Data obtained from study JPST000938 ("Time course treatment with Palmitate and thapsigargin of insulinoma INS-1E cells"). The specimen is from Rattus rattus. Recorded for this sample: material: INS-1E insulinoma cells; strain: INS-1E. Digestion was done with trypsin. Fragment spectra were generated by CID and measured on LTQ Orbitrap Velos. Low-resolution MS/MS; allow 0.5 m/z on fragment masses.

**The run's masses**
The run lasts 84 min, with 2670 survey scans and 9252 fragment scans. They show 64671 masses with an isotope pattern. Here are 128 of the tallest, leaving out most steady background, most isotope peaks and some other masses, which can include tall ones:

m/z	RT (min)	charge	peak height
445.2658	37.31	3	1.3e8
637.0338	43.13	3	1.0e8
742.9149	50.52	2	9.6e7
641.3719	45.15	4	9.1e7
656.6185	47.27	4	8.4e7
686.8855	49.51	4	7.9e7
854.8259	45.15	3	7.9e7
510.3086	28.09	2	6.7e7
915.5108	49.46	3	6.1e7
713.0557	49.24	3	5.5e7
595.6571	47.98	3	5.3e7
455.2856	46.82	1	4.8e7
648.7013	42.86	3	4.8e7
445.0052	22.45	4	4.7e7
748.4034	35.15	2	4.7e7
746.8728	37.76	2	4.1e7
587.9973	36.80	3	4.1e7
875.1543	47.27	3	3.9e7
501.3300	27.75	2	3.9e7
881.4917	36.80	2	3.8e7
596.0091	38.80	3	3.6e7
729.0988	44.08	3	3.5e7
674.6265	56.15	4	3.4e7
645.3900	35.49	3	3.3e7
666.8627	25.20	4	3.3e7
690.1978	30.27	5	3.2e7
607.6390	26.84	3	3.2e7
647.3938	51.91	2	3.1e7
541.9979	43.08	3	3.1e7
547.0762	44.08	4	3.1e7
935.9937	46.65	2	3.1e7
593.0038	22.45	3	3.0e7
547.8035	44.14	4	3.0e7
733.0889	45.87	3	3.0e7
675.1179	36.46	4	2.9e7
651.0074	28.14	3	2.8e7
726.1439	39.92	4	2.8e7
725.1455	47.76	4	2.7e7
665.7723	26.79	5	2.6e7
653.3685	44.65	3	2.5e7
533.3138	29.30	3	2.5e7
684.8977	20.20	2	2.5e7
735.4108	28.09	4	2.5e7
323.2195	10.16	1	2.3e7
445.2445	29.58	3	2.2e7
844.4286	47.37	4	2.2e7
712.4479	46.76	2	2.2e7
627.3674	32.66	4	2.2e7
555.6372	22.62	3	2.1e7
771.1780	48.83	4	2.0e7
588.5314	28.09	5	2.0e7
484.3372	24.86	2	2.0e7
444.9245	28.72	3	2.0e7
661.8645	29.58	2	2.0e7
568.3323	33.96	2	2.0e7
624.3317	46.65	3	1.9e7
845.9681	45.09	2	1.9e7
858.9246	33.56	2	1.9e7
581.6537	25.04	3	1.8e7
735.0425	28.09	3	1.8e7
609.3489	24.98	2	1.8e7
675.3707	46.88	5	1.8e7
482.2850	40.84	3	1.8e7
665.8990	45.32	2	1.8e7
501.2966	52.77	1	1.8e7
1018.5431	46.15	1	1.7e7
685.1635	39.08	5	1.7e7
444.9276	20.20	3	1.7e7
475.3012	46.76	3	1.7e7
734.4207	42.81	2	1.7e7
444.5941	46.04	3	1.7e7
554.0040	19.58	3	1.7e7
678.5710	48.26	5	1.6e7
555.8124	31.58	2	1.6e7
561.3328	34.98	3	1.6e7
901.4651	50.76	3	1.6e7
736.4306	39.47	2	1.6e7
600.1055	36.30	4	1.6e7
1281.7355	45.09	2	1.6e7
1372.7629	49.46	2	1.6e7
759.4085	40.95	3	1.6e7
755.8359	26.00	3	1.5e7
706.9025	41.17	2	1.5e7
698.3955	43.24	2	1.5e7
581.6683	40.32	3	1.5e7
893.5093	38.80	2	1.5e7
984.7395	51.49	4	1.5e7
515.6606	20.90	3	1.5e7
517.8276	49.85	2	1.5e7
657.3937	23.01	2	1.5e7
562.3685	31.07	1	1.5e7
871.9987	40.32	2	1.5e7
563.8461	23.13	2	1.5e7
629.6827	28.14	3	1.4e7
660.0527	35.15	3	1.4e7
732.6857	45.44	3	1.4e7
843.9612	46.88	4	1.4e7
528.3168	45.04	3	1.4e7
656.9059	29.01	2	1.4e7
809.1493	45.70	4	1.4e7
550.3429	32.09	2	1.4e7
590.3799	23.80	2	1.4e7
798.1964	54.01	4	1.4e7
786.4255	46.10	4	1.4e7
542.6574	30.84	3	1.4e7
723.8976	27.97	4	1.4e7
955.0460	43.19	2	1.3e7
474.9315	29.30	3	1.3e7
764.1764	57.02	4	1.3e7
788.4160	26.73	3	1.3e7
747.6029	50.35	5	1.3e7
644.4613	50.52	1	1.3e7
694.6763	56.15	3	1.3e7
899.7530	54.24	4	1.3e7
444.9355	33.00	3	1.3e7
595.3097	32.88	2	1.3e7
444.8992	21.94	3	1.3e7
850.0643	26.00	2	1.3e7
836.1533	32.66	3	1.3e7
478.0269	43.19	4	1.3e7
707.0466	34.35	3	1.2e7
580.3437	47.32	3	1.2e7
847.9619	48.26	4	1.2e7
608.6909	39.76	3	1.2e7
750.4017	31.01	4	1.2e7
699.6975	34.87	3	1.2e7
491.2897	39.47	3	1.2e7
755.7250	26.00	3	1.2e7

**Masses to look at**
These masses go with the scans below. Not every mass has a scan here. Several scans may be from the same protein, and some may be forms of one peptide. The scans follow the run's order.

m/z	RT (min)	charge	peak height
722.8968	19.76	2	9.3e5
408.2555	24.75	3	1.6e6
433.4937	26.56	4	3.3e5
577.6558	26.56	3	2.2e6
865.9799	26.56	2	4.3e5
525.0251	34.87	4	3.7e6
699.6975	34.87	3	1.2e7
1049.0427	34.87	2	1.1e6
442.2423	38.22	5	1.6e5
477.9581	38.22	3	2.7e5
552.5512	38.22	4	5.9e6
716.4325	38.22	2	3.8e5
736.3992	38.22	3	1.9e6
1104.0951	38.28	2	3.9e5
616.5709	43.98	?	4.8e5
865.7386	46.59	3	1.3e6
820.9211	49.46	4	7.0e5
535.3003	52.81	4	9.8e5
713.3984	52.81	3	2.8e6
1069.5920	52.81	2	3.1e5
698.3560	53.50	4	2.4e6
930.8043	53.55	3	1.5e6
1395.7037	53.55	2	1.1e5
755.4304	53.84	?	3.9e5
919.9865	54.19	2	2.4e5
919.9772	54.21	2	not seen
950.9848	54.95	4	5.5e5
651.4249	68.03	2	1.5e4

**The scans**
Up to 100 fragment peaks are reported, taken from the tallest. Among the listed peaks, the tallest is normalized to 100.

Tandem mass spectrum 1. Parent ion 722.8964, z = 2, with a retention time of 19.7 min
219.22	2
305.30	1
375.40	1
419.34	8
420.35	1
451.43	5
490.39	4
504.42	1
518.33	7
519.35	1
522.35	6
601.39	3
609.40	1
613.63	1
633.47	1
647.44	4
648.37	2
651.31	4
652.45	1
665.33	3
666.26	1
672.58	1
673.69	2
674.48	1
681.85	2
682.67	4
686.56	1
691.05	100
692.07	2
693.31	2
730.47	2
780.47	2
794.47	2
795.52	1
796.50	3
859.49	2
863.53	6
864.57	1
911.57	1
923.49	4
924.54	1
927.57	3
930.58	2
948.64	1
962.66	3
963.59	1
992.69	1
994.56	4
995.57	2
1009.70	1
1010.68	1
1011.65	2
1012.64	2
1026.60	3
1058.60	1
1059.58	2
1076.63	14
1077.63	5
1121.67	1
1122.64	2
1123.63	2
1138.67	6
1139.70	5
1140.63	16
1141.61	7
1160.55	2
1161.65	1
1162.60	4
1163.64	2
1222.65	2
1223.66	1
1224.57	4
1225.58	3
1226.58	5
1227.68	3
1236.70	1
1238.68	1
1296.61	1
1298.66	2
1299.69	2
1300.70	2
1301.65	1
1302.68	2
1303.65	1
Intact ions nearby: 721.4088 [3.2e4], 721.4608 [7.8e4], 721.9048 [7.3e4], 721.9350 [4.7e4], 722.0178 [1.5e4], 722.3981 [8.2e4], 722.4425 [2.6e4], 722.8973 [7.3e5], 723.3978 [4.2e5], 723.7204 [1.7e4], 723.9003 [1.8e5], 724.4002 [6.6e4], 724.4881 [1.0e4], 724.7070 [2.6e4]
Candidate: (itraq8)-NVM(ox)EEAK(itraq8)
Est. probability: 90%
Protein: Coatomer subunit beta' (Copb2, O35142, Rattus norvegicus)
Assigned peaks:
mz,ion
451.43,y1
522.35,y2
651.31,y3
927.57,y5
1026.60,y6
419.34,b1
518.33,b2
665.33,b3
794.47,b4
923.49,b5
994.56,b6
647.44,b3-H2O
490.39,a2
420.35,b1 iso1
519.35,b2 iso1
652.45,y3 iso1
666.26,b3 iso1
795.52,b4 iso1
924.54,b5 iso1
995.57,b6 iso1

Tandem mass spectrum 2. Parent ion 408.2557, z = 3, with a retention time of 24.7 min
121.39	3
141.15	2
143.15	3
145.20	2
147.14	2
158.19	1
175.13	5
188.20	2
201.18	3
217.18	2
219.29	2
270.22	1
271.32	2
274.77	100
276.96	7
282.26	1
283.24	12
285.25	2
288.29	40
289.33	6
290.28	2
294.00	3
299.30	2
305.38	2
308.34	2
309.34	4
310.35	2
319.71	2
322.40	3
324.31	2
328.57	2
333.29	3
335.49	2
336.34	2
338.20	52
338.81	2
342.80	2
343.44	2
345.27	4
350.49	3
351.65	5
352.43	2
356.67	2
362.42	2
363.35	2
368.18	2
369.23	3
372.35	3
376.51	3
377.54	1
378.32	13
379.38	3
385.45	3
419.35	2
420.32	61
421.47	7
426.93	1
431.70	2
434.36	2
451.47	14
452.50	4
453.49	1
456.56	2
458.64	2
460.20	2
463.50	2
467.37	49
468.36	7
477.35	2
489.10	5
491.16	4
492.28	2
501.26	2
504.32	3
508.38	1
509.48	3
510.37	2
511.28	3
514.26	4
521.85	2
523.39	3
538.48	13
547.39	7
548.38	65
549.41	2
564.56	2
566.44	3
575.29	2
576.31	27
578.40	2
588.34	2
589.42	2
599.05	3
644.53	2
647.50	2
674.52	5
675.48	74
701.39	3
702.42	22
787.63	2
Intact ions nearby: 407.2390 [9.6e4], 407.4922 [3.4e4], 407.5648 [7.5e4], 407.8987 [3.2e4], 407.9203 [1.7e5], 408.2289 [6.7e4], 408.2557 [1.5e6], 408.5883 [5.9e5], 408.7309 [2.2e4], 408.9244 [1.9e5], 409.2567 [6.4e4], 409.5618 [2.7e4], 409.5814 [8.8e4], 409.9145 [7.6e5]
Candidate: (itraq8)-DRVIFLR
Est. probability: 80%
Protein: RCG47468, isoform CRA_b (rCG_47468, A6HZE2, Rattus norvegicus), if the peptide is right
Assigned peaks:
mz,ion
175.13,y1
288.29,y2
274.77,y4++
324.31,y5++
420.32,b1
576.31,b2
675.48,b3
338.20,b3++
548.38,y4 or a2
421.47,b1 iso1

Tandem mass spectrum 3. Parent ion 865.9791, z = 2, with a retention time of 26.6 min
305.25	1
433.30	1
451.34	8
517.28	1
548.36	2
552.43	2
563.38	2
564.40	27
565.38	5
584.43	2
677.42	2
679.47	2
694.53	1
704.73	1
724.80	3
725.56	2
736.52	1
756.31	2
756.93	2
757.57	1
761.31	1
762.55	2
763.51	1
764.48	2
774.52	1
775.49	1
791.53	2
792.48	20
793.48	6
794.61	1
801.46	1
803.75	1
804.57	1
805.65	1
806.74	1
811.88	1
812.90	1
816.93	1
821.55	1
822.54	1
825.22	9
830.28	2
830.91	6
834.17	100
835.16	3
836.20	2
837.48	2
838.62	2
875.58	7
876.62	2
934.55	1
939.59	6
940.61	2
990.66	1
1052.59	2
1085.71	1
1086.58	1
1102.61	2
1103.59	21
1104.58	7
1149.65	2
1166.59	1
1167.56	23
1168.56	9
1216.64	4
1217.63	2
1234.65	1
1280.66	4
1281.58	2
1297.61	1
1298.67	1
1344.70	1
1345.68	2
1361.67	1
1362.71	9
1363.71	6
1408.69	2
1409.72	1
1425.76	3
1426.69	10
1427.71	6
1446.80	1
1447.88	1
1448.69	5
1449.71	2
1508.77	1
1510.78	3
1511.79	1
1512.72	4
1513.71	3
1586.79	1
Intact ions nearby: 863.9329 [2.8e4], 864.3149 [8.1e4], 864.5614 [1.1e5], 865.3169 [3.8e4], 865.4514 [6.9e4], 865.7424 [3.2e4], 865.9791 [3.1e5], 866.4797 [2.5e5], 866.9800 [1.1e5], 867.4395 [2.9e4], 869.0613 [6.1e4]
Candidate: (itraq8)-SREDM(ox)IDIK(itraq8)
Est. probability: 99%
Protein: Ras-related protein Rab-6A (Rab6a, Q9WVB1, Rattus norvegicus)
Assigned peaks:
mz,ion
451.34,y1
564.40,y2
679.47,y3
792.48,y4
548.36,b2
1167.56,b7
1280.66,b8
565.38,y2 iso1
793.48,y4 iso1
1168.56,b7 iso1
1281.58,b8 iso1

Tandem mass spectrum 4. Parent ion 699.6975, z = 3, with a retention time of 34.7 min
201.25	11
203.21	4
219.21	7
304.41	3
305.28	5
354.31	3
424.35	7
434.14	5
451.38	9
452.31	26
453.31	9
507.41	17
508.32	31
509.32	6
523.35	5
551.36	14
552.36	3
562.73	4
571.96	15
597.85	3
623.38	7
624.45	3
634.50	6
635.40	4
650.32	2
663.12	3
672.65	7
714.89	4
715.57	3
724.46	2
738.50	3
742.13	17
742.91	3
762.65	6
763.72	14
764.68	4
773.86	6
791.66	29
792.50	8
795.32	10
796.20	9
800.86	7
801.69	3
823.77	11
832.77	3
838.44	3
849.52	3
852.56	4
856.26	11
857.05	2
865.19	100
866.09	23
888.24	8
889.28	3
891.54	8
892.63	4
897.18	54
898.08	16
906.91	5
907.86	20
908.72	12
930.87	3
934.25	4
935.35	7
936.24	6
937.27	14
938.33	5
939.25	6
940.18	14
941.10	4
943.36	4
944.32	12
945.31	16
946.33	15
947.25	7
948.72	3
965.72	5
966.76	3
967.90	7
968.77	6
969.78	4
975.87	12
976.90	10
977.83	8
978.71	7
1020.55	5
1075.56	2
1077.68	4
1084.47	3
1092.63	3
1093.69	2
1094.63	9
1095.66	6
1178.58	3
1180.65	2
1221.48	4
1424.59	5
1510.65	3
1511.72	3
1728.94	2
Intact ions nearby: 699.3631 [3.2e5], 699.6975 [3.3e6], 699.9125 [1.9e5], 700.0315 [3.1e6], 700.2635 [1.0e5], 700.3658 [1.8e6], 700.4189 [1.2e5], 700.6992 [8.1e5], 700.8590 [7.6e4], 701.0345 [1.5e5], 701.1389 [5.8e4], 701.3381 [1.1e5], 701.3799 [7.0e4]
Candidate: (itraq8)-FVM(ox)QEEFSRDGK(itraq8)
Est. probability: 99%
Protein: Protein disulfide-isomerase A3 (Pdia3, P11598, Rattus norvegicus)
Assigned peaks:
mz,ion
451.38,y1
508.32,y2
623.38,y3
507.41,y6++
571.96,y7++
773.86,y10++
452.31,b1
551.36,b2
1084.47,b6
795.32,b10++
849.52,y5-NH3
424.35,a1
523.35,a2
823.77,y11++ or b11++
453.31,b1 iso1
509.32,y2 iso1
552.36,b2 iso1
624.45,y3 iso1

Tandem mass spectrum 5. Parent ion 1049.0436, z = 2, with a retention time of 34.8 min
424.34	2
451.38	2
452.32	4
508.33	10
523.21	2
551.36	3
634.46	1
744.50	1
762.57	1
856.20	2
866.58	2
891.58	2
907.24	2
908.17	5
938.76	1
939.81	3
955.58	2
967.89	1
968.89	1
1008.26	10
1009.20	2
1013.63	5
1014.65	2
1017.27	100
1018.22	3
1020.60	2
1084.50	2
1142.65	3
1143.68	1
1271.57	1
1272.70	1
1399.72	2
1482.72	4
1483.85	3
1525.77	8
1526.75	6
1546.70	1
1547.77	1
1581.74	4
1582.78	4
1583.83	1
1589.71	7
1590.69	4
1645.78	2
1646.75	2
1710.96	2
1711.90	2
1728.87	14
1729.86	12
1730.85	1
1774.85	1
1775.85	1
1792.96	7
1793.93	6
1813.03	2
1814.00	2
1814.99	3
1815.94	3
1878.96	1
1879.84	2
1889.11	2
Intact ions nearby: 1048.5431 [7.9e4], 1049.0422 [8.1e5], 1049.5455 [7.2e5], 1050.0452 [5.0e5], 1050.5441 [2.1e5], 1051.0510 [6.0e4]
Same neutral mass as scan 4, at another charge and at about the same time. Shared peaks include scan 4's b1, b2, b6 and y2.
Candidate: (itraq8)-FVM(ox)QEEFSRDGK(itraq8)
Est. probability: 90%
Protein: Protein disulfide-isomerase A3 (Pdia3, P11598, Rattus norvegicus)
Assigned peaks:
mz,ion
508.33,y2
1013.63,y6
1142.65,y7
1645.78,y11
452.32,b1
551.36,b2
1084.50,b6
1589.71,b10
1014.65,y6 iso1
1143.68,y7 iso1
1590.69,b10 iso1

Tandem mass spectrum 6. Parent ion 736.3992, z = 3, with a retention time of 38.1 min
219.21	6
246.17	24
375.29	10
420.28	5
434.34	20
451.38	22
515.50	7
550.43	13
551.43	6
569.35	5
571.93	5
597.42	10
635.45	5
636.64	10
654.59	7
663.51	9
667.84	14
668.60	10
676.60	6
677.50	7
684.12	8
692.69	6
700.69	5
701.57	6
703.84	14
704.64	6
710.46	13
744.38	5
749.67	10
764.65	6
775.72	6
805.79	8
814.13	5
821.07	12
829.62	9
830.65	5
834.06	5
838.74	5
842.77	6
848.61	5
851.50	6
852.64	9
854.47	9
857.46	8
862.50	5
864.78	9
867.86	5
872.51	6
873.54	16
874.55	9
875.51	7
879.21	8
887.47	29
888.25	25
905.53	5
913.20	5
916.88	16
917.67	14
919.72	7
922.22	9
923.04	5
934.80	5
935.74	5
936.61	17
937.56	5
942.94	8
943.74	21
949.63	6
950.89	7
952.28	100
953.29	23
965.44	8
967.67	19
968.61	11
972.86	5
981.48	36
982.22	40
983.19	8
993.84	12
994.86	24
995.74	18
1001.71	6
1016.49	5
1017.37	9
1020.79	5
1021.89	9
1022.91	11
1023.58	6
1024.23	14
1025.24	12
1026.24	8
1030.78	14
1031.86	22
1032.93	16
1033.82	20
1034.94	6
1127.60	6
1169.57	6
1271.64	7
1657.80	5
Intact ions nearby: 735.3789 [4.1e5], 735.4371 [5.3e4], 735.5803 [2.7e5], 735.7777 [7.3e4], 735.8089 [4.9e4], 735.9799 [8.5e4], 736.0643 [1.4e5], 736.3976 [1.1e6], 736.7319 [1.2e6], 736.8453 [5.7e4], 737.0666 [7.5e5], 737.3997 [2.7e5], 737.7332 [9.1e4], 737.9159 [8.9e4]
Candidate: (itraq8)-EYFERLEK(itraq8)EEAR
Est. probability: 99%
Protein: cAMP-dependent protein kinase type I-alpha regulatory subunit (Prkar1a, P09456, Rattus norvegicus)
Assigned peaks:
mz,ion
246.17,y2
375.29,y3
936.61,y5
667.84,y8++
887.47,y11++
434.34,b1
597.42,b2
744.38,b3
873.54,b4
515.50,b5++
571.93,b6++
1271.64,b7
636.64,b7++
852.64,b8++
916.88,b9++
981.48,b10++
1017.37,b11++
569.35,a2
874.55,b4 iso1
937.56,y5 iso1

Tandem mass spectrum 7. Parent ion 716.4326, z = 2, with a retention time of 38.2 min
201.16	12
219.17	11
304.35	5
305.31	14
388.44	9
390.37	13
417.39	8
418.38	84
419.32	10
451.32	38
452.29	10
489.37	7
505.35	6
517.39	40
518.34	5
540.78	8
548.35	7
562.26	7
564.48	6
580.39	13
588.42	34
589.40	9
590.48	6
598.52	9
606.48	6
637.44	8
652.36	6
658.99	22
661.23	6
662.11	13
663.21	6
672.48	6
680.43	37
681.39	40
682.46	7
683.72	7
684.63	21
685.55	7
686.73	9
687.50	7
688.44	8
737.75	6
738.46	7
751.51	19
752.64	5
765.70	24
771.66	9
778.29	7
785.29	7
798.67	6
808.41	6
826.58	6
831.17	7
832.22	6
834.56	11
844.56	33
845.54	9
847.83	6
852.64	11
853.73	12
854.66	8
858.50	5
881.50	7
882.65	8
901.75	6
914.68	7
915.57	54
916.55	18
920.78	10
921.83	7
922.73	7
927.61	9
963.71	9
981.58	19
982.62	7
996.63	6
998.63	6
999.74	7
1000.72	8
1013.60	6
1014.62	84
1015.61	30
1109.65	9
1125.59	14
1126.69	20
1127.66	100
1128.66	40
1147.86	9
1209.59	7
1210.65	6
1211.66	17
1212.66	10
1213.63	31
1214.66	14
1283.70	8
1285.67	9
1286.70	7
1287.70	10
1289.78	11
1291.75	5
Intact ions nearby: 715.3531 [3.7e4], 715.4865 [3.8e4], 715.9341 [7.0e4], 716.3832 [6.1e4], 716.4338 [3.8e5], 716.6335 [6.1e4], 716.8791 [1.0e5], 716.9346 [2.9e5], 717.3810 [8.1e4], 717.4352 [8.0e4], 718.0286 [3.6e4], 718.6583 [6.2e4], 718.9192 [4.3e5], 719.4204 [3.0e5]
Candidate: (itraq8)-IVAYTEK(itraq8)
Est. probability: 99%
Protein: Protein disulfide-isomerase A3 (Pdia3, P11598, Rattus norvegicus)
Assigned peaks:
mz,ion
451.32,y1
580.39,y2
681.39,y3
844.56,y4
915.57,y5
1014.62,y6
418.38,b1
517.39,b2
588.42,b3
751.51,b4
852.64,b5
981.58,b6
826.58,y4-H2O
996.63,y6-H2O
834.56,b5-H2O
390.37,a1
489.37,a2
419.32,b1 iso1
452.29,y1 iso1
518.34,b2 iso1
589.40,b3 iso1
682.46,y3 iso1
752.64,b4 iso1
845.54,y4 iso1
916.55,y5 iso1
982.62,b6 iso1
1015.61,y6 iso1

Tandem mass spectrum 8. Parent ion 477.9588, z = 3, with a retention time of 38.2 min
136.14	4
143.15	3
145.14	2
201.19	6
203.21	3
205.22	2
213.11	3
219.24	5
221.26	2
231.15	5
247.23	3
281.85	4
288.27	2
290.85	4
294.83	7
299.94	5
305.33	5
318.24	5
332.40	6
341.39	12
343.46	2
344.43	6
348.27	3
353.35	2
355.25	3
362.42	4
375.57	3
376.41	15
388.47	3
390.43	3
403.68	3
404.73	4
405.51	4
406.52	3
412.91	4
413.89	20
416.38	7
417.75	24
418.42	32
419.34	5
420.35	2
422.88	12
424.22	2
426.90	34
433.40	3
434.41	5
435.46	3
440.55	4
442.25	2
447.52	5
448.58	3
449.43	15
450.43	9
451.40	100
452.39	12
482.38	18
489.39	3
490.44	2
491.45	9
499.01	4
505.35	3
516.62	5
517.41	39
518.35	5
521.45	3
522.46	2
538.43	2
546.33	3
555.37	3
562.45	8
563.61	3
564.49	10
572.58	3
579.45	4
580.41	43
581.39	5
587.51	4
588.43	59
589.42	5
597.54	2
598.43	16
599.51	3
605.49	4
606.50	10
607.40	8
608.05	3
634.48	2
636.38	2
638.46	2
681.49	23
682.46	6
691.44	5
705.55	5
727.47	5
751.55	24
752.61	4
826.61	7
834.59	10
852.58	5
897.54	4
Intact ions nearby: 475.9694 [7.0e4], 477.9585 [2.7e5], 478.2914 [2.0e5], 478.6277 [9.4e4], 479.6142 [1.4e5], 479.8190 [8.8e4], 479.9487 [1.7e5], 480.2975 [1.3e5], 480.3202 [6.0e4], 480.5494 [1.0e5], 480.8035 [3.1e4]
The same neutral mass as scan 7, in a different charge state and at about the same time. The peaks in common include scan 7's b1, b2, b3, b4, b5, y1, y2 and y3.
Candidate: (itraq8)-IVAYTEK(itraq8)
Est. probability: 99%
Protein: Protein disulfide-isomerase A3 (Pdia3, P11598, Rattus norvegicus)
Assigned peaks:
mz,ion
451.40,y1
580.41,y2
681.49,y3
341.39,y3++
422.88,y4++
418.42,b1
517.41,b2
588.43,b3
751.55,b4
376.41,b4++
852.58,b5
426.90,b5++
491.45,b6++
562.45,y2-H2O
413.89,y4-H2O++
449.43,y5-H2O++
834.59,b5-H2O
417.75,b5-H2O++
482.38,b6-H2O++
136.14,imm(Y)
419.34,b1 iso1
452.39,y1 iso1
518.35,b2 iso1
563.61,y2-H2O iso1
581.39,y2 iso1
589.42,b3 iso1
682.46,y3 iso1
752.61,b4 iso1

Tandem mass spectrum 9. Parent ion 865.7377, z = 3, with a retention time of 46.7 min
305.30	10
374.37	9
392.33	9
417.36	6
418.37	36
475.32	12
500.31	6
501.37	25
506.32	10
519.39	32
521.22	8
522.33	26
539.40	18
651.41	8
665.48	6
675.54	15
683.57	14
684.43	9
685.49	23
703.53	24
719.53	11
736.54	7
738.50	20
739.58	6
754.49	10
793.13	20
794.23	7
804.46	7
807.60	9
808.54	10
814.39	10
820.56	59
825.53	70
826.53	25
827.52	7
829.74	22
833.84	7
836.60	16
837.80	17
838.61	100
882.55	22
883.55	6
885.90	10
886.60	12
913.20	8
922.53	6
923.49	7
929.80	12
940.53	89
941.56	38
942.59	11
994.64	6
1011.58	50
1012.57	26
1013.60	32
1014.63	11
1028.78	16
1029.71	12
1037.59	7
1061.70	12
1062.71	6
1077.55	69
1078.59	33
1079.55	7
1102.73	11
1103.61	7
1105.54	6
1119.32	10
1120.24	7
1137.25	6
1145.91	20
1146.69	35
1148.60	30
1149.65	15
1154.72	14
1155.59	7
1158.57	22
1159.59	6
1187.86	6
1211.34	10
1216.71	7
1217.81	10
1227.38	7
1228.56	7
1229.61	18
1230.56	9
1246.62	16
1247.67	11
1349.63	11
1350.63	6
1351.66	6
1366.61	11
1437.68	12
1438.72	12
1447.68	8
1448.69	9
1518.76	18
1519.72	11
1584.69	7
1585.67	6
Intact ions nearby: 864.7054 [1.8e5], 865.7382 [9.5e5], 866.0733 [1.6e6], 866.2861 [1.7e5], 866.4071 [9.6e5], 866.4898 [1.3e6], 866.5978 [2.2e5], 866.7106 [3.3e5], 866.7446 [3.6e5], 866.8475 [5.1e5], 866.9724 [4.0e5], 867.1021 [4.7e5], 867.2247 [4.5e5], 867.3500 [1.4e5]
Candidate: (itraq8)-SFGSAQEFAW(diox)AHDSSEYAIR
Est. probability: 90%
Protein: Coatomer subunit beta' (Copb2, O35142, Rattus norvegicus)
Assigned peaks:
mz,ion
522.33,y4
651.41,y5
738.50,y6
825.53,y7
940.53,y8
1077.55,y9
1148.60,y10
1366.61,y11
1437.68,y12
719.53,y12++
1584.69,y13
793.13,y13++
1102.73,y19++
392.33,b1
539.40,b2
754.49,b5
882.55,b6
1011.58,b7
1158.57,b8
1229.61,b9
1447.68,b10
1518.76,b11
885.90,b13++
929.80,b14++
1037.59,b16++
1119.32,b17++
1154.72,b18++
1211.34,b19++
922.53,y8-H2O
923.49,y8-NH3
1349.63,y11-NH3
665.48,b4-H2O
736.54,b5-H2O
994.64,b7-NH3
739.58,y6 iso1
826.53,y7 iso1
883.55,b6 iso1
941.56,y8 iso1
1012.57,b7 iso1
1078.59,y9 iso1
1149.65,y10 iso1
1159.59,b8 iso1
1230.56,b9 iso1
1350.63,y11-NH3 iso1
1438.72,y12 iso1
1448.69,b10 iso1
1519.72,b11 iso1
1585.67,y13 iso1

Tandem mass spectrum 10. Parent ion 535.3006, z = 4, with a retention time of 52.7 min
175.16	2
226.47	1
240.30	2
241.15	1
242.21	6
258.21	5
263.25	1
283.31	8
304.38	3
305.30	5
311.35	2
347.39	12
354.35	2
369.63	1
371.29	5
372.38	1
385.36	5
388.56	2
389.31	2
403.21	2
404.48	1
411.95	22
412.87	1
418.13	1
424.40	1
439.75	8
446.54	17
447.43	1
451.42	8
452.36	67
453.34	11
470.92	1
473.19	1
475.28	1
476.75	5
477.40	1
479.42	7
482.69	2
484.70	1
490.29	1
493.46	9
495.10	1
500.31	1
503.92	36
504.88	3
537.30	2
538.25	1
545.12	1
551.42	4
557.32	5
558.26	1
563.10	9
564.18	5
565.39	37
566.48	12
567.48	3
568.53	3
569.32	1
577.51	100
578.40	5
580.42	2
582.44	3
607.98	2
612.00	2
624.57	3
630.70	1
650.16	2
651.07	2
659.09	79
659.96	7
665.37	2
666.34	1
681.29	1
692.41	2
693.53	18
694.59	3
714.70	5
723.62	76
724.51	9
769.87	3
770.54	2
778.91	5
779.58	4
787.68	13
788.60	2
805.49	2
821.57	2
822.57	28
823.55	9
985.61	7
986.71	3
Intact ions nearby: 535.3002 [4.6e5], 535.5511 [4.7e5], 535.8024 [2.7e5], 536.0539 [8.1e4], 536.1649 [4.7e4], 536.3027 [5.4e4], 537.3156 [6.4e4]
Candidate: (itraq8)-FLQEYFDGNLK(itraq8)R
Est. probability: 99%
Protein: Protein disulfide-isomerase A3 (Pdia3, P11598, Rattus norvegicus)
Assigned peaks:
mz,ion
304.38,y2++
446.54,y5++
503.92,y6++
577.51,y7++
659.09,y8++
723.62,y9++
787.68,y10++
563.10,y11+++
452.36,b1
565.39,b2
693.53,b3
347.39,b3++
822.57,b4
411.95,b4++
985.61,b5
493.46,b5++
624.57,b7++
453.34,b1 iso1
566.48,b2 iso1
694.59,b3 iso1
823.55,b4 iso1
986.71,b5 iso1

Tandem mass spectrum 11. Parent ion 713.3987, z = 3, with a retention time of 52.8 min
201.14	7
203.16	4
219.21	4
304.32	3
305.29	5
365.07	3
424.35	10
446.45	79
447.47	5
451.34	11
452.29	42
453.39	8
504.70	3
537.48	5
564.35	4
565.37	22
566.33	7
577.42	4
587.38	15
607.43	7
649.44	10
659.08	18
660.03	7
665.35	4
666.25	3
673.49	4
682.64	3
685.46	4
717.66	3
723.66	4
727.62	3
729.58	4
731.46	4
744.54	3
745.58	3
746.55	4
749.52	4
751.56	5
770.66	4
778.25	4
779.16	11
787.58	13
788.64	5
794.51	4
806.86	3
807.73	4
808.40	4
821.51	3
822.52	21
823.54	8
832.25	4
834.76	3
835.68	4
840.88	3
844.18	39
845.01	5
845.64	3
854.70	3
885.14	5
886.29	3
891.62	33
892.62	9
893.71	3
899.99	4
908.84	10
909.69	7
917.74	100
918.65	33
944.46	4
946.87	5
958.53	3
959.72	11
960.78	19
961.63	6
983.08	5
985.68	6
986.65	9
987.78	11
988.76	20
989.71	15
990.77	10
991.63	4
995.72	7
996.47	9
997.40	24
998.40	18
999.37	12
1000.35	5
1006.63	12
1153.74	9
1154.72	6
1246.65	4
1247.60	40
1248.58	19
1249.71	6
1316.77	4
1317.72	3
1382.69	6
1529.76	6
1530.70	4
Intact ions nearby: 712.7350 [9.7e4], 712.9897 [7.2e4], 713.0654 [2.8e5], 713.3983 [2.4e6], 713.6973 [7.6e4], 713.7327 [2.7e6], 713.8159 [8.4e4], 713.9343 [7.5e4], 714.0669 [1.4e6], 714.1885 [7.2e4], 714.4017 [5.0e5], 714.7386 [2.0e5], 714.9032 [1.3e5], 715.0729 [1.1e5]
Same neutral mass as scan 10, in a different charge state and at about the same time. Shared peaks include that scan's b1, b2, b4, b5, y5++, y7++, y8++ and y10++.
Candidate: (itraq8)-FLQEYFDGNLK(itraq8)R
Est. probability: 99%
Protein: Protein disulfide-isomerase A3 (Pdia3, P11598, Rattus norvegicus)
Assigned peaks:
mz,ion
607.43,y2
891.62,y5
446.45,y5++
1006.63,y6
1153.74,y7
577.42,y7++
1316.77,y8
659.08,y8++
787.58,y10++
844.18,y11++
452.29,b1
565.37,b2
822.52,b4
985.68,b5
1247.60,b7
424.35,a1
537.48,a2
665.35,a3
794.51,a4
453.39,b1 iso1
566.33,b2 iso1
823.54,b4 iso1
892.62,y5 iso1
1154.72,y7 iso1
1248.58,b7 iso1
1317.72,y8 iso1

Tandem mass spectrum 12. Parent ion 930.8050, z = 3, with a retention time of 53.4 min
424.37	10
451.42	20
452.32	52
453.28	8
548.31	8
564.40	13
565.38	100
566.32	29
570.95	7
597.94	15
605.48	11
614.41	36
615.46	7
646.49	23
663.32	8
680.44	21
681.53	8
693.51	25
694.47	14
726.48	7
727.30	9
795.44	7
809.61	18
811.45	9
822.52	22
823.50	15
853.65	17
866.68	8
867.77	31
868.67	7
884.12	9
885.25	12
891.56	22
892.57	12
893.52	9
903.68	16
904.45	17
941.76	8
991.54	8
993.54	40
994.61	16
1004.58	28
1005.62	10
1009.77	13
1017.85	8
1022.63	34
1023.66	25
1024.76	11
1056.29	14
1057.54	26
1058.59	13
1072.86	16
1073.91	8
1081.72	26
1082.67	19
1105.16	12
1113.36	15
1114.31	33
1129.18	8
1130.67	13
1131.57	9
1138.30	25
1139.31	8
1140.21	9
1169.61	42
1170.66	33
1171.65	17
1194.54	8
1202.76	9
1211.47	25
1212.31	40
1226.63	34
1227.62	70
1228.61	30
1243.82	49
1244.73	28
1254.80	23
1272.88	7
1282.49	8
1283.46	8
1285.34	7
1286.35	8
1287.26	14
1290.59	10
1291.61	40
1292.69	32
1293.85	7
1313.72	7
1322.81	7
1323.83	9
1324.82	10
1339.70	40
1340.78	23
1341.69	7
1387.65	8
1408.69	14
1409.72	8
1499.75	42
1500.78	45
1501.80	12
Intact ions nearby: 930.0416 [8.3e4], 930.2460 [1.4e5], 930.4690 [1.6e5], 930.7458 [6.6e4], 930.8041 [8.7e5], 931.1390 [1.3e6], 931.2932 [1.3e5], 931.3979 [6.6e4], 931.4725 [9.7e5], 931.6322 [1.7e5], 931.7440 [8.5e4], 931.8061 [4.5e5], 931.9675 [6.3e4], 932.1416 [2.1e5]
Candidate: (itraq8)-FIQESIFGLC(cam)PHM(ox)TEDNK(itraq8)
Est. probability: 99%
Protein: Protein disulfide-isomerase A3 (Pdia3, P11598, Rattus norvegicus)
Assigned peaks:
mz,ion
451.42,y1
680.44,y3
1057.54,y6
1194.54,y7
597.94,y7++
1291.61,y8
646.49,y8++
726.48,y9++
811.45,y11++
885.25,y12++
941.76,y13++
452.32,b1
693.51,b3
822.52,b4
1022.63,b6
1169.61,b7
1226.63,b8
1339.70,b9
1499.75,b10
867.77,b12++
991.54,b14++
1056.29,b15++
1004.58,b6-H2O
1322.81,b9-NH3
424.37,a1
565.38,y2 or b2
453.28,b1 iso1
681.53,y3 iso1
694.47,b3 iso1
823.50,b4 iso1
1023.66,b6 iso1
1058.59,y6 iso1
1292.69,y8 iso1
1340.78,b9 iso1
1500.78,b10 iso1

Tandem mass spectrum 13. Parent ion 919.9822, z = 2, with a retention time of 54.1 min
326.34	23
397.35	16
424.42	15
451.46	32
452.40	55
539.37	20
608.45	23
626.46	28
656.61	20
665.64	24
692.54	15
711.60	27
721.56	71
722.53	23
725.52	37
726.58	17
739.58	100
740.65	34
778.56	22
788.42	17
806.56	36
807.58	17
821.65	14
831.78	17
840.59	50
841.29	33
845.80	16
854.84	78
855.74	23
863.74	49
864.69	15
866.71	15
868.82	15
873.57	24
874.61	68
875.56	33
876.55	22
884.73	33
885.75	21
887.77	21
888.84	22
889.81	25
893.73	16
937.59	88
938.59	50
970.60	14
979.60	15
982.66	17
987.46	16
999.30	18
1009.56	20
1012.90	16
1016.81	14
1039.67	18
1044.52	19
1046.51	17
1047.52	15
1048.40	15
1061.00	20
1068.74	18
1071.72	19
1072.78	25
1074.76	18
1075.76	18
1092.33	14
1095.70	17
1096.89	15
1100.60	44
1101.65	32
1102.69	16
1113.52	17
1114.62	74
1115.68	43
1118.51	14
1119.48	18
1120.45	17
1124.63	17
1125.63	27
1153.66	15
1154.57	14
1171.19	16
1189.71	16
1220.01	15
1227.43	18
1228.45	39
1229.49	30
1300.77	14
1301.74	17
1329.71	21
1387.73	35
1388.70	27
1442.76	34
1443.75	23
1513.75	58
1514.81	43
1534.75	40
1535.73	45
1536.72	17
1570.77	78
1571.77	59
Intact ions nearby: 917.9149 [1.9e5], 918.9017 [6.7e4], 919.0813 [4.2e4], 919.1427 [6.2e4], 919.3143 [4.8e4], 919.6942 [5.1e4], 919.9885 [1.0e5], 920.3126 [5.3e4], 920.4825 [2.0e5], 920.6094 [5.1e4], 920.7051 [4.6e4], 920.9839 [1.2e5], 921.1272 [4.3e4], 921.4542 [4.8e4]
Candidate: (itraq8)-FSSLYPDNTLAGHI
Est. probability: 99%
Protein: Lanosterol synthase (Lss, P48450, Rattus norvegicus)
Assigned peaks:
mz,ion
326.34,y3
397.35,y4
725.52,y7
840.59,y8
937.59,y9
1100.60,y10
1300.77,y12
1387.73,y13
452.40,b1
539.37,b2
626.46,b3
739.58,b4
1114.62,b7
1329.71,b9
1442.76,b10
1513.75,b11
1570.77,b12
608.45,b3-H2O
721.56,b4-H2O
424.42,a1
711.60,a4
722.53,b4-H2O iso1
726.58,y7 iso1
740.65,b4 iso1
938.59,y9 iso1
1101.65,y10 iso1
1115.68,b7 iso1
1388.70,y13 iso1
1443.75,b10 iso1
1514.81,b11 iso1
1571.77,b12 iso1

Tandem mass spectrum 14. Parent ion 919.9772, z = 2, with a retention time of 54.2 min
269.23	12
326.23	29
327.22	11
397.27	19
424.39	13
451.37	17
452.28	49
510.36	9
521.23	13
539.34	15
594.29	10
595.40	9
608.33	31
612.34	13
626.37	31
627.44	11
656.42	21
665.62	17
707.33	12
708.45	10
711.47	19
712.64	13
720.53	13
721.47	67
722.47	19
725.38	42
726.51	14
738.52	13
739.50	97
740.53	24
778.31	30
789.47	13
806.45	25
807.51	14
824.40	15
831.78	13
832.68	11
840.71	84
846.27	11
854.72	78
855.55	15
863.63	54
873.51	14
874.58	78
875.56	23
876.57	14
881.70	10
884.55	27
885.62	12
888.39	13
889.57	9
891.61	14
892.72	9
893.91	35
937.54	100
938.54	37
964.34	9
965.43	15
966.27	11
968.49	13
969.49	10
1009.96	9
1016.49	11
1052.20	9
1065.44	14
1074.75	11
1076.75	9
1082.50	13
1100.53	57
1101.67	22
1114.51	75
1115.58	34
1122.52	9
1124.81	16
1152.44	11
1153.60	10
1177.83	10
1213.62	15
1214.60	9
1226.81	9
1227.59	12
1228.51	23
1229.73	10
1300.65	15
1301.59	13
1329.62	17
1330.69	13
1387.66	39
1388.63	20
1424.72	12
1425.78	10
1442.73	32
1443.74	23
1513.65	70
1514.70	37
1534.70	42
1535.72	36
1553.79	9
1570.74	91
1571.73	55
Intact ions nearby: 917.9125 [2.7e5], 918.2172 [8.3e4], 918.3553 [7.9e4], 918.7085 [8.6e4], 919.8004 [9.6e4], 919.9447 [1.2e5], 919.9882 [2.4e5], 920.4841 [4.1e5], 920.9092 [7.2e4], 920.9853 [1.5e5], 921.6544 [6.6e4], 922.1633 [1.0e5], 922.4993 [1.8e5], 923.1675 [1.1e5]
Same precursor as scan 13 and at about the same time. Shared peaks include scan 13's b12, y3, y4, y7, y9, y10, y12 and y13.
Candidate: (itraq8)-FSSLYPDNTLAGHI
Est. probability: 99%
Protein: Lanosterol synthase (Lss, P48450, Rattus norvegicus)
Assigned peaks:
mz,ion
269.23,y2
326.23,y3
397.27,y4
510.36,y5
725.38,y7
937.54,y9
1100.53,y10
1213.62,y11
1300.65,y12
1387.66,y13
452.28,b1
539.34,b2
626.37,b3
739.50,b4
1114.51,b7
1228.51,b8
1329.62,b9
1442.73,b10
1513.65,b11
1570.74,b12
854.72,b13++
707.33,y7-H2O
1082.50,y10-H2O
521.23,b2-H2O
608.33,b3-H2O
721.47,b4-H2O
884.55,b5-H2O
1424.72,b10-H2O
1553.79,b12-NH3
711.47,a4
627.44,b3 iso1
722.47,b4-H2O iso1
726.51,y7 iso1
740.53,b4 iso1
885.62,b5-H2O iso1
938.54,y9 iso1
1101.67,y10 iso1
1115.58,b7 iso1
1214.60,y11 iso1
1301.59,y12 iso1
1330.69,b9 iso1
1388.63,y13 iso1
1425.78,b10-H2O iso1
1443.74,b10 iso1
1514.70,b11 iso1
1571.73,b12 iso1

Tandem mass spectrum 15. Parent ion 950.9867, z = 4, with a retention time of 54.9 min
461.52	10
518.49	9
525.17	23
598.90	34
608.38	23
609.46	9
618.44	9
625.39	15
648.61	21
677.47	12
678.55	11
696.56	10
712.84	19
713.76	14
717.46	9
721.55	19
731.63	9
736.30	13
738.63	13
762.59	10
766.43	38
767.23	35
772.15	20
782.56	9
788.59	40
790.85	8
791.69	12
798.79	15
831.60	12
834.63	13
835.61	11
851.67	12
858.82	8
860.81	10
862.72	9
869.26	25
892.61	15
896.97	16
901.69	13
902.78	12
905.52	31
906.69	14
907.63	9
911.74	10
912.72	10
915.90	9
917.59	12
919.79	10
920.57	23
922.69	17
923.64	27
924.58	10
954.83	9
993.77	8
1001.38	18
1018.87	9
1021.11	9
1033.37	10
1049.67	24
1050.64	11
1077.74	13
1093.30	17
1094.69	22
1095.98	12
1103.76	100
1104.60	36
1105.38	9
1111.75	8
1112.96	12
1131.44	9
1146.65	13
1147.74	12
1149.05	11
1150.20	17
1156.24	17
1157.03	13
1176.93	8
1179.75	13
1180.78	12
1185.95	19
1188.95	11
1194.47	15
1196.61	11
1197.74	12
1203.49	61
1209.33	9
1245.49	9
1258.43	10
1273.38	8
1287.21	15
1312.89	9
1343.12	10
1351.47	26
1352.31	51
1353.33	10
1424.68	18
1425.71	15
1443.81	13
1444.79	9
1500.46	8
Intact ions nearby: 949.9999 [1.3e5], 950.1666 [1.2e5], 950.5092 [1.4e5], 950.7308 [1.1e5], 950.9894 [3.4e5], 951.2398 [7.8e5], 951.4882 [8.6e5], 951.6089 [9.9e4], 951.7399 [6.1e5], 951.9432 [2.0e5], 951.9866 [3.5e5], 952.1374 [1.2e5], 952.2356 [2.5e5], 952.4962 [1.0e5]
Candidate: (itraq8)-RSENEEFVEVGRLGPSDYFGEIALLM(ox)NRPR
Est. probability: 99%
Protein: cAMP-dependent protein kinase type I-alpha regulatory subunit (Prkar1a, P09456, Rattus norvegicus)
Assigned peaks:
mz,ion
1033.37,y18++
461.52,b1
677.47,b3
920.57,b5
1049.67,b6
1196.61,b7
598.90,b7++
648.61,b8++
1424.68,b9
762.59,b10++
1103.76,b17++
1287.21,b20++
1443.81,b23++
1500.46,b24++
869.26,b12++ or y23+++
1050.64,b6 iso1
1425.71,b9 iso1

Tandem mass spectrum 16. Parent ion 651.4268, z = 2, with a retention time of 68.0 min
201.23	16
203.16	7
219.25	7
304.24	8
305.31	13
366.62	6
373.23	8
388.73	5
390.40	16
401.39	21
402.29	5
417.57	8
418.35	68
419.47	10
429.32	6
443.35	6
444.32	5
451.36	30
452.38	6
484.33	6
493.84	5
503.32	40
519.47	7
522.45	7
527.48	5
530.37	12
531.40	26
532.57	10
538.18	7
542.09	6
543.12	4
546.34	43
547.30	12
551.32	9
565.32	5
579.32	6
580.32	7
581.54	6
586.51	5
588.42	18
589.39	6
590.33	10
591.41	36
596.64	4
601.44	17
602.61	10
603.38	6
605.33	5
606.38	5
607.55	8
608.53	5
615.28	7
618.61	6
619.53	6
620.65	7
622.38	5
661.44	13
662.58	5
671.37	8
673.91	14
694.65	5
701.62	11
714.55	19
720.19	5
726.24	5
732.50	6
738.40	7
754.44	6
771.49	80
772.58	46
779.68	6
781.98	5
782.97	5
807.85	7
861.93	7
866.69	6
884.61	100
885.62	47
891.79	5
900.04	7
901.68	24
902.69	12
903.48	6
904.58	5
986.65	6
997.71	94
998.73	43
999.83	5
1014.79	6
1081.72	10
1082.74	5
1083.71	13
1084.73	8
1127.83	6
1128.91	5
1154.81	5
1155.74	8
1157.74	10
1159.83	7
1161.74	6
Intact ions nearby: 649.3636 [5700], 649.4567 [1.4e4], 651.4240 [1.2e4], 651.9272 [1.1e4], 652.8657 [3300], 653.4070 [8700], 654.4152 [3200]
Candidate: (itraq8)-LLGLAELLR
Est. probability: 99%
Protein: NBAS subunit of NRZ tethering complex (Nbas, F1M0U5, Rattus norvegicus)
Assigned peaks:
mz,ion
401.39,y3
530.37,y4
601.44,y5
714.55,y6
771.49,y7
884.61,y8
418.35,b1
531.40,b2
588.42,b3
701.62,b4
901.68,b6
1014.79,b7
1127.83,b8
866.69,y8-H2O
390.40,a1
503.32,a2
402.29,y3 iso1
419.47,b1 iso1
532.57,b2 iso1
589.39,b3 iso1
885.62,y8 iso1
902.69,b6 iso1
1128.91,b8 iso1

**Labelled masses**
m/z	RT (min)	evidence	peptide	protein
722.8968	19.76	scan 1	(itraq8)-NVM(ox)EEAK(itraq8)	Copb2
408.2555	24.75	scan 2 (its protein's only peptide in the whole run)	(itraq8)-DRVIFLR (uncertain)	RCG47468, isoform CRA_b (A6HZE2), if the peptide is right (rests on one peptide)
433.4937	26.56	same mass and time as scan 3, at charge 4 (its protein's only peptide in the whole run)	(itraq8)-SREDM(ox)IDIK(itraq8)	Rab6a (rests on one peptide)
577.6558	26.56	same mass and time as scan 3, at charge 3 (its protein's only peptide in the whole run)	(itraq8)-SREDM(ox)IDIK(itraq8)	Rab6a (rests on one peptide)
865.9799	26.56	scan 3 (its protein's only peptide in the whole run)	(itraq8)-SREDM(ox)IDIK(itraq8)	Rab6a (rests on one peptide)
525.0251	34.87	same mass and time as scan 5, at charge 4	(itraq8)-FVM(ox)QEEFSRDGK(itraq8)	Pdia3
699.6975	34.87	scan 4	(itraq8)-FVM(ox)QEEFSRDGK(itraq8)	Pdia3
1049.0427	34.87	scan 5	(itraq8)-FVM(ox)QEEFSRDGK(itraq8)	Pdia3
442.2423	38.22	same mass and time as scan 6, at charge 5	(itraq8)-EYFERLEK(itraq8)EEAR	Prkar1a
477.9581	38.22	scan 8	(itraq8)-IVAYTEK(itraq8)	Pdia3
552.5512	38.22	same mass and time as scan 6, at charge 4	(itraq8)-EYFERLEK(itraq8)EEAR	Prkar1a
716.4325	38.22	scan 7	(itraq8)-IVAYTEK(itraq8)	Pdia3
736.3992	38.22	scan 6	(itraq8)-EYFERLEK(itraq8)EEAR	Prkar1a
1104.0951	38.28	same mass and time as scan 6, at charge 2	(itraq8)-EYFERLEK(itraq8)EEAR	Prkar1a
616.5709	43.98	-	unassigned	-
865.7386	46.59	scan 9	(itraq8)-SFGSAQEFAW(diox)AHDSSEYAIR	Copb2
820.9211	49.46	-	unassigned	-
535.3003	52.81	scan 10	(itraq8)-FLQEYFDGNLK(itraq8)R	Pdia3
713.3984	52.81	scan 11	(itraq8)-FLQEYFDGNLK(itraq8)R	Pdia3
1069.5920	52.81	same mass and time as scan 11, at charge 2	(itraq8)-FLQEYFDGNLK(itraq8)R	Pdia3
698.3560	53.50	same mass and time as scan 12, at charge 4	(itraq8)-FIQESIFGLC(cam)PHM(ox)TEDNK(itraq8)	Pdia3
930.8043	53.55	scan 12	(itraq8)-FIQESIFGLC(cam)PHM(ox)TEDNK(itraq8)	Pdia3
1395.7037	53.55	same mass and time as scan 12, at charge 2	(itraq8)-FIQESIFGLC(cam)PHM(ox)TEDNK(itraq8)	Pdia3
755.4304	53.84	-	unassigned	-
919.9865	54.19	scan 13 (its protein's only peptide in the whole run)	(itraq8)-FSSLYPDNTLAGHI	Lss (rests on one peptide)
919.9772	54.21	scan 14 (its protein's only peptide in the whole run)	(itraq8)-FSSLYPDNTLAGHI	Lss (rests on one peptide)
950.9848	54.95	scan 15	(itraq8)-RSENEEFVEVGRLGPSDYFGEIALLM(ox)NRPR	Prkar1a
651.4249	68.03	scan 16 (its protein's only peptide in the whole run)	(itraq8)-LLGLAELLR	Nbas (rests on one peptide)

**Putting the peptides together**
- Scans 1 and 9: 2 peptides of Coatomer subunit beta' (Copb2, O35142, Rattus norvegicus). These scans cover residues 387-406 and 834-840 of its 905 residues.
- Scans 4, 5, 7, 8, 10, 11 and 12: 4 peptides of Protein disulfide-isomerase A3 (Pdia3, P11598, Rattus norvegicus). These scans cover residues 219-225, 235-252, 336-347 and 352-363 of its 505 residues.
- Scans 6 and 15: 2 peptides of cAMP-dependent protein kinase type I-alpha regulatory subunit (Prkar1a, P09456, Rattus norvegicus). These scans cover residues 52-63 and 306-335 of its 381 residues.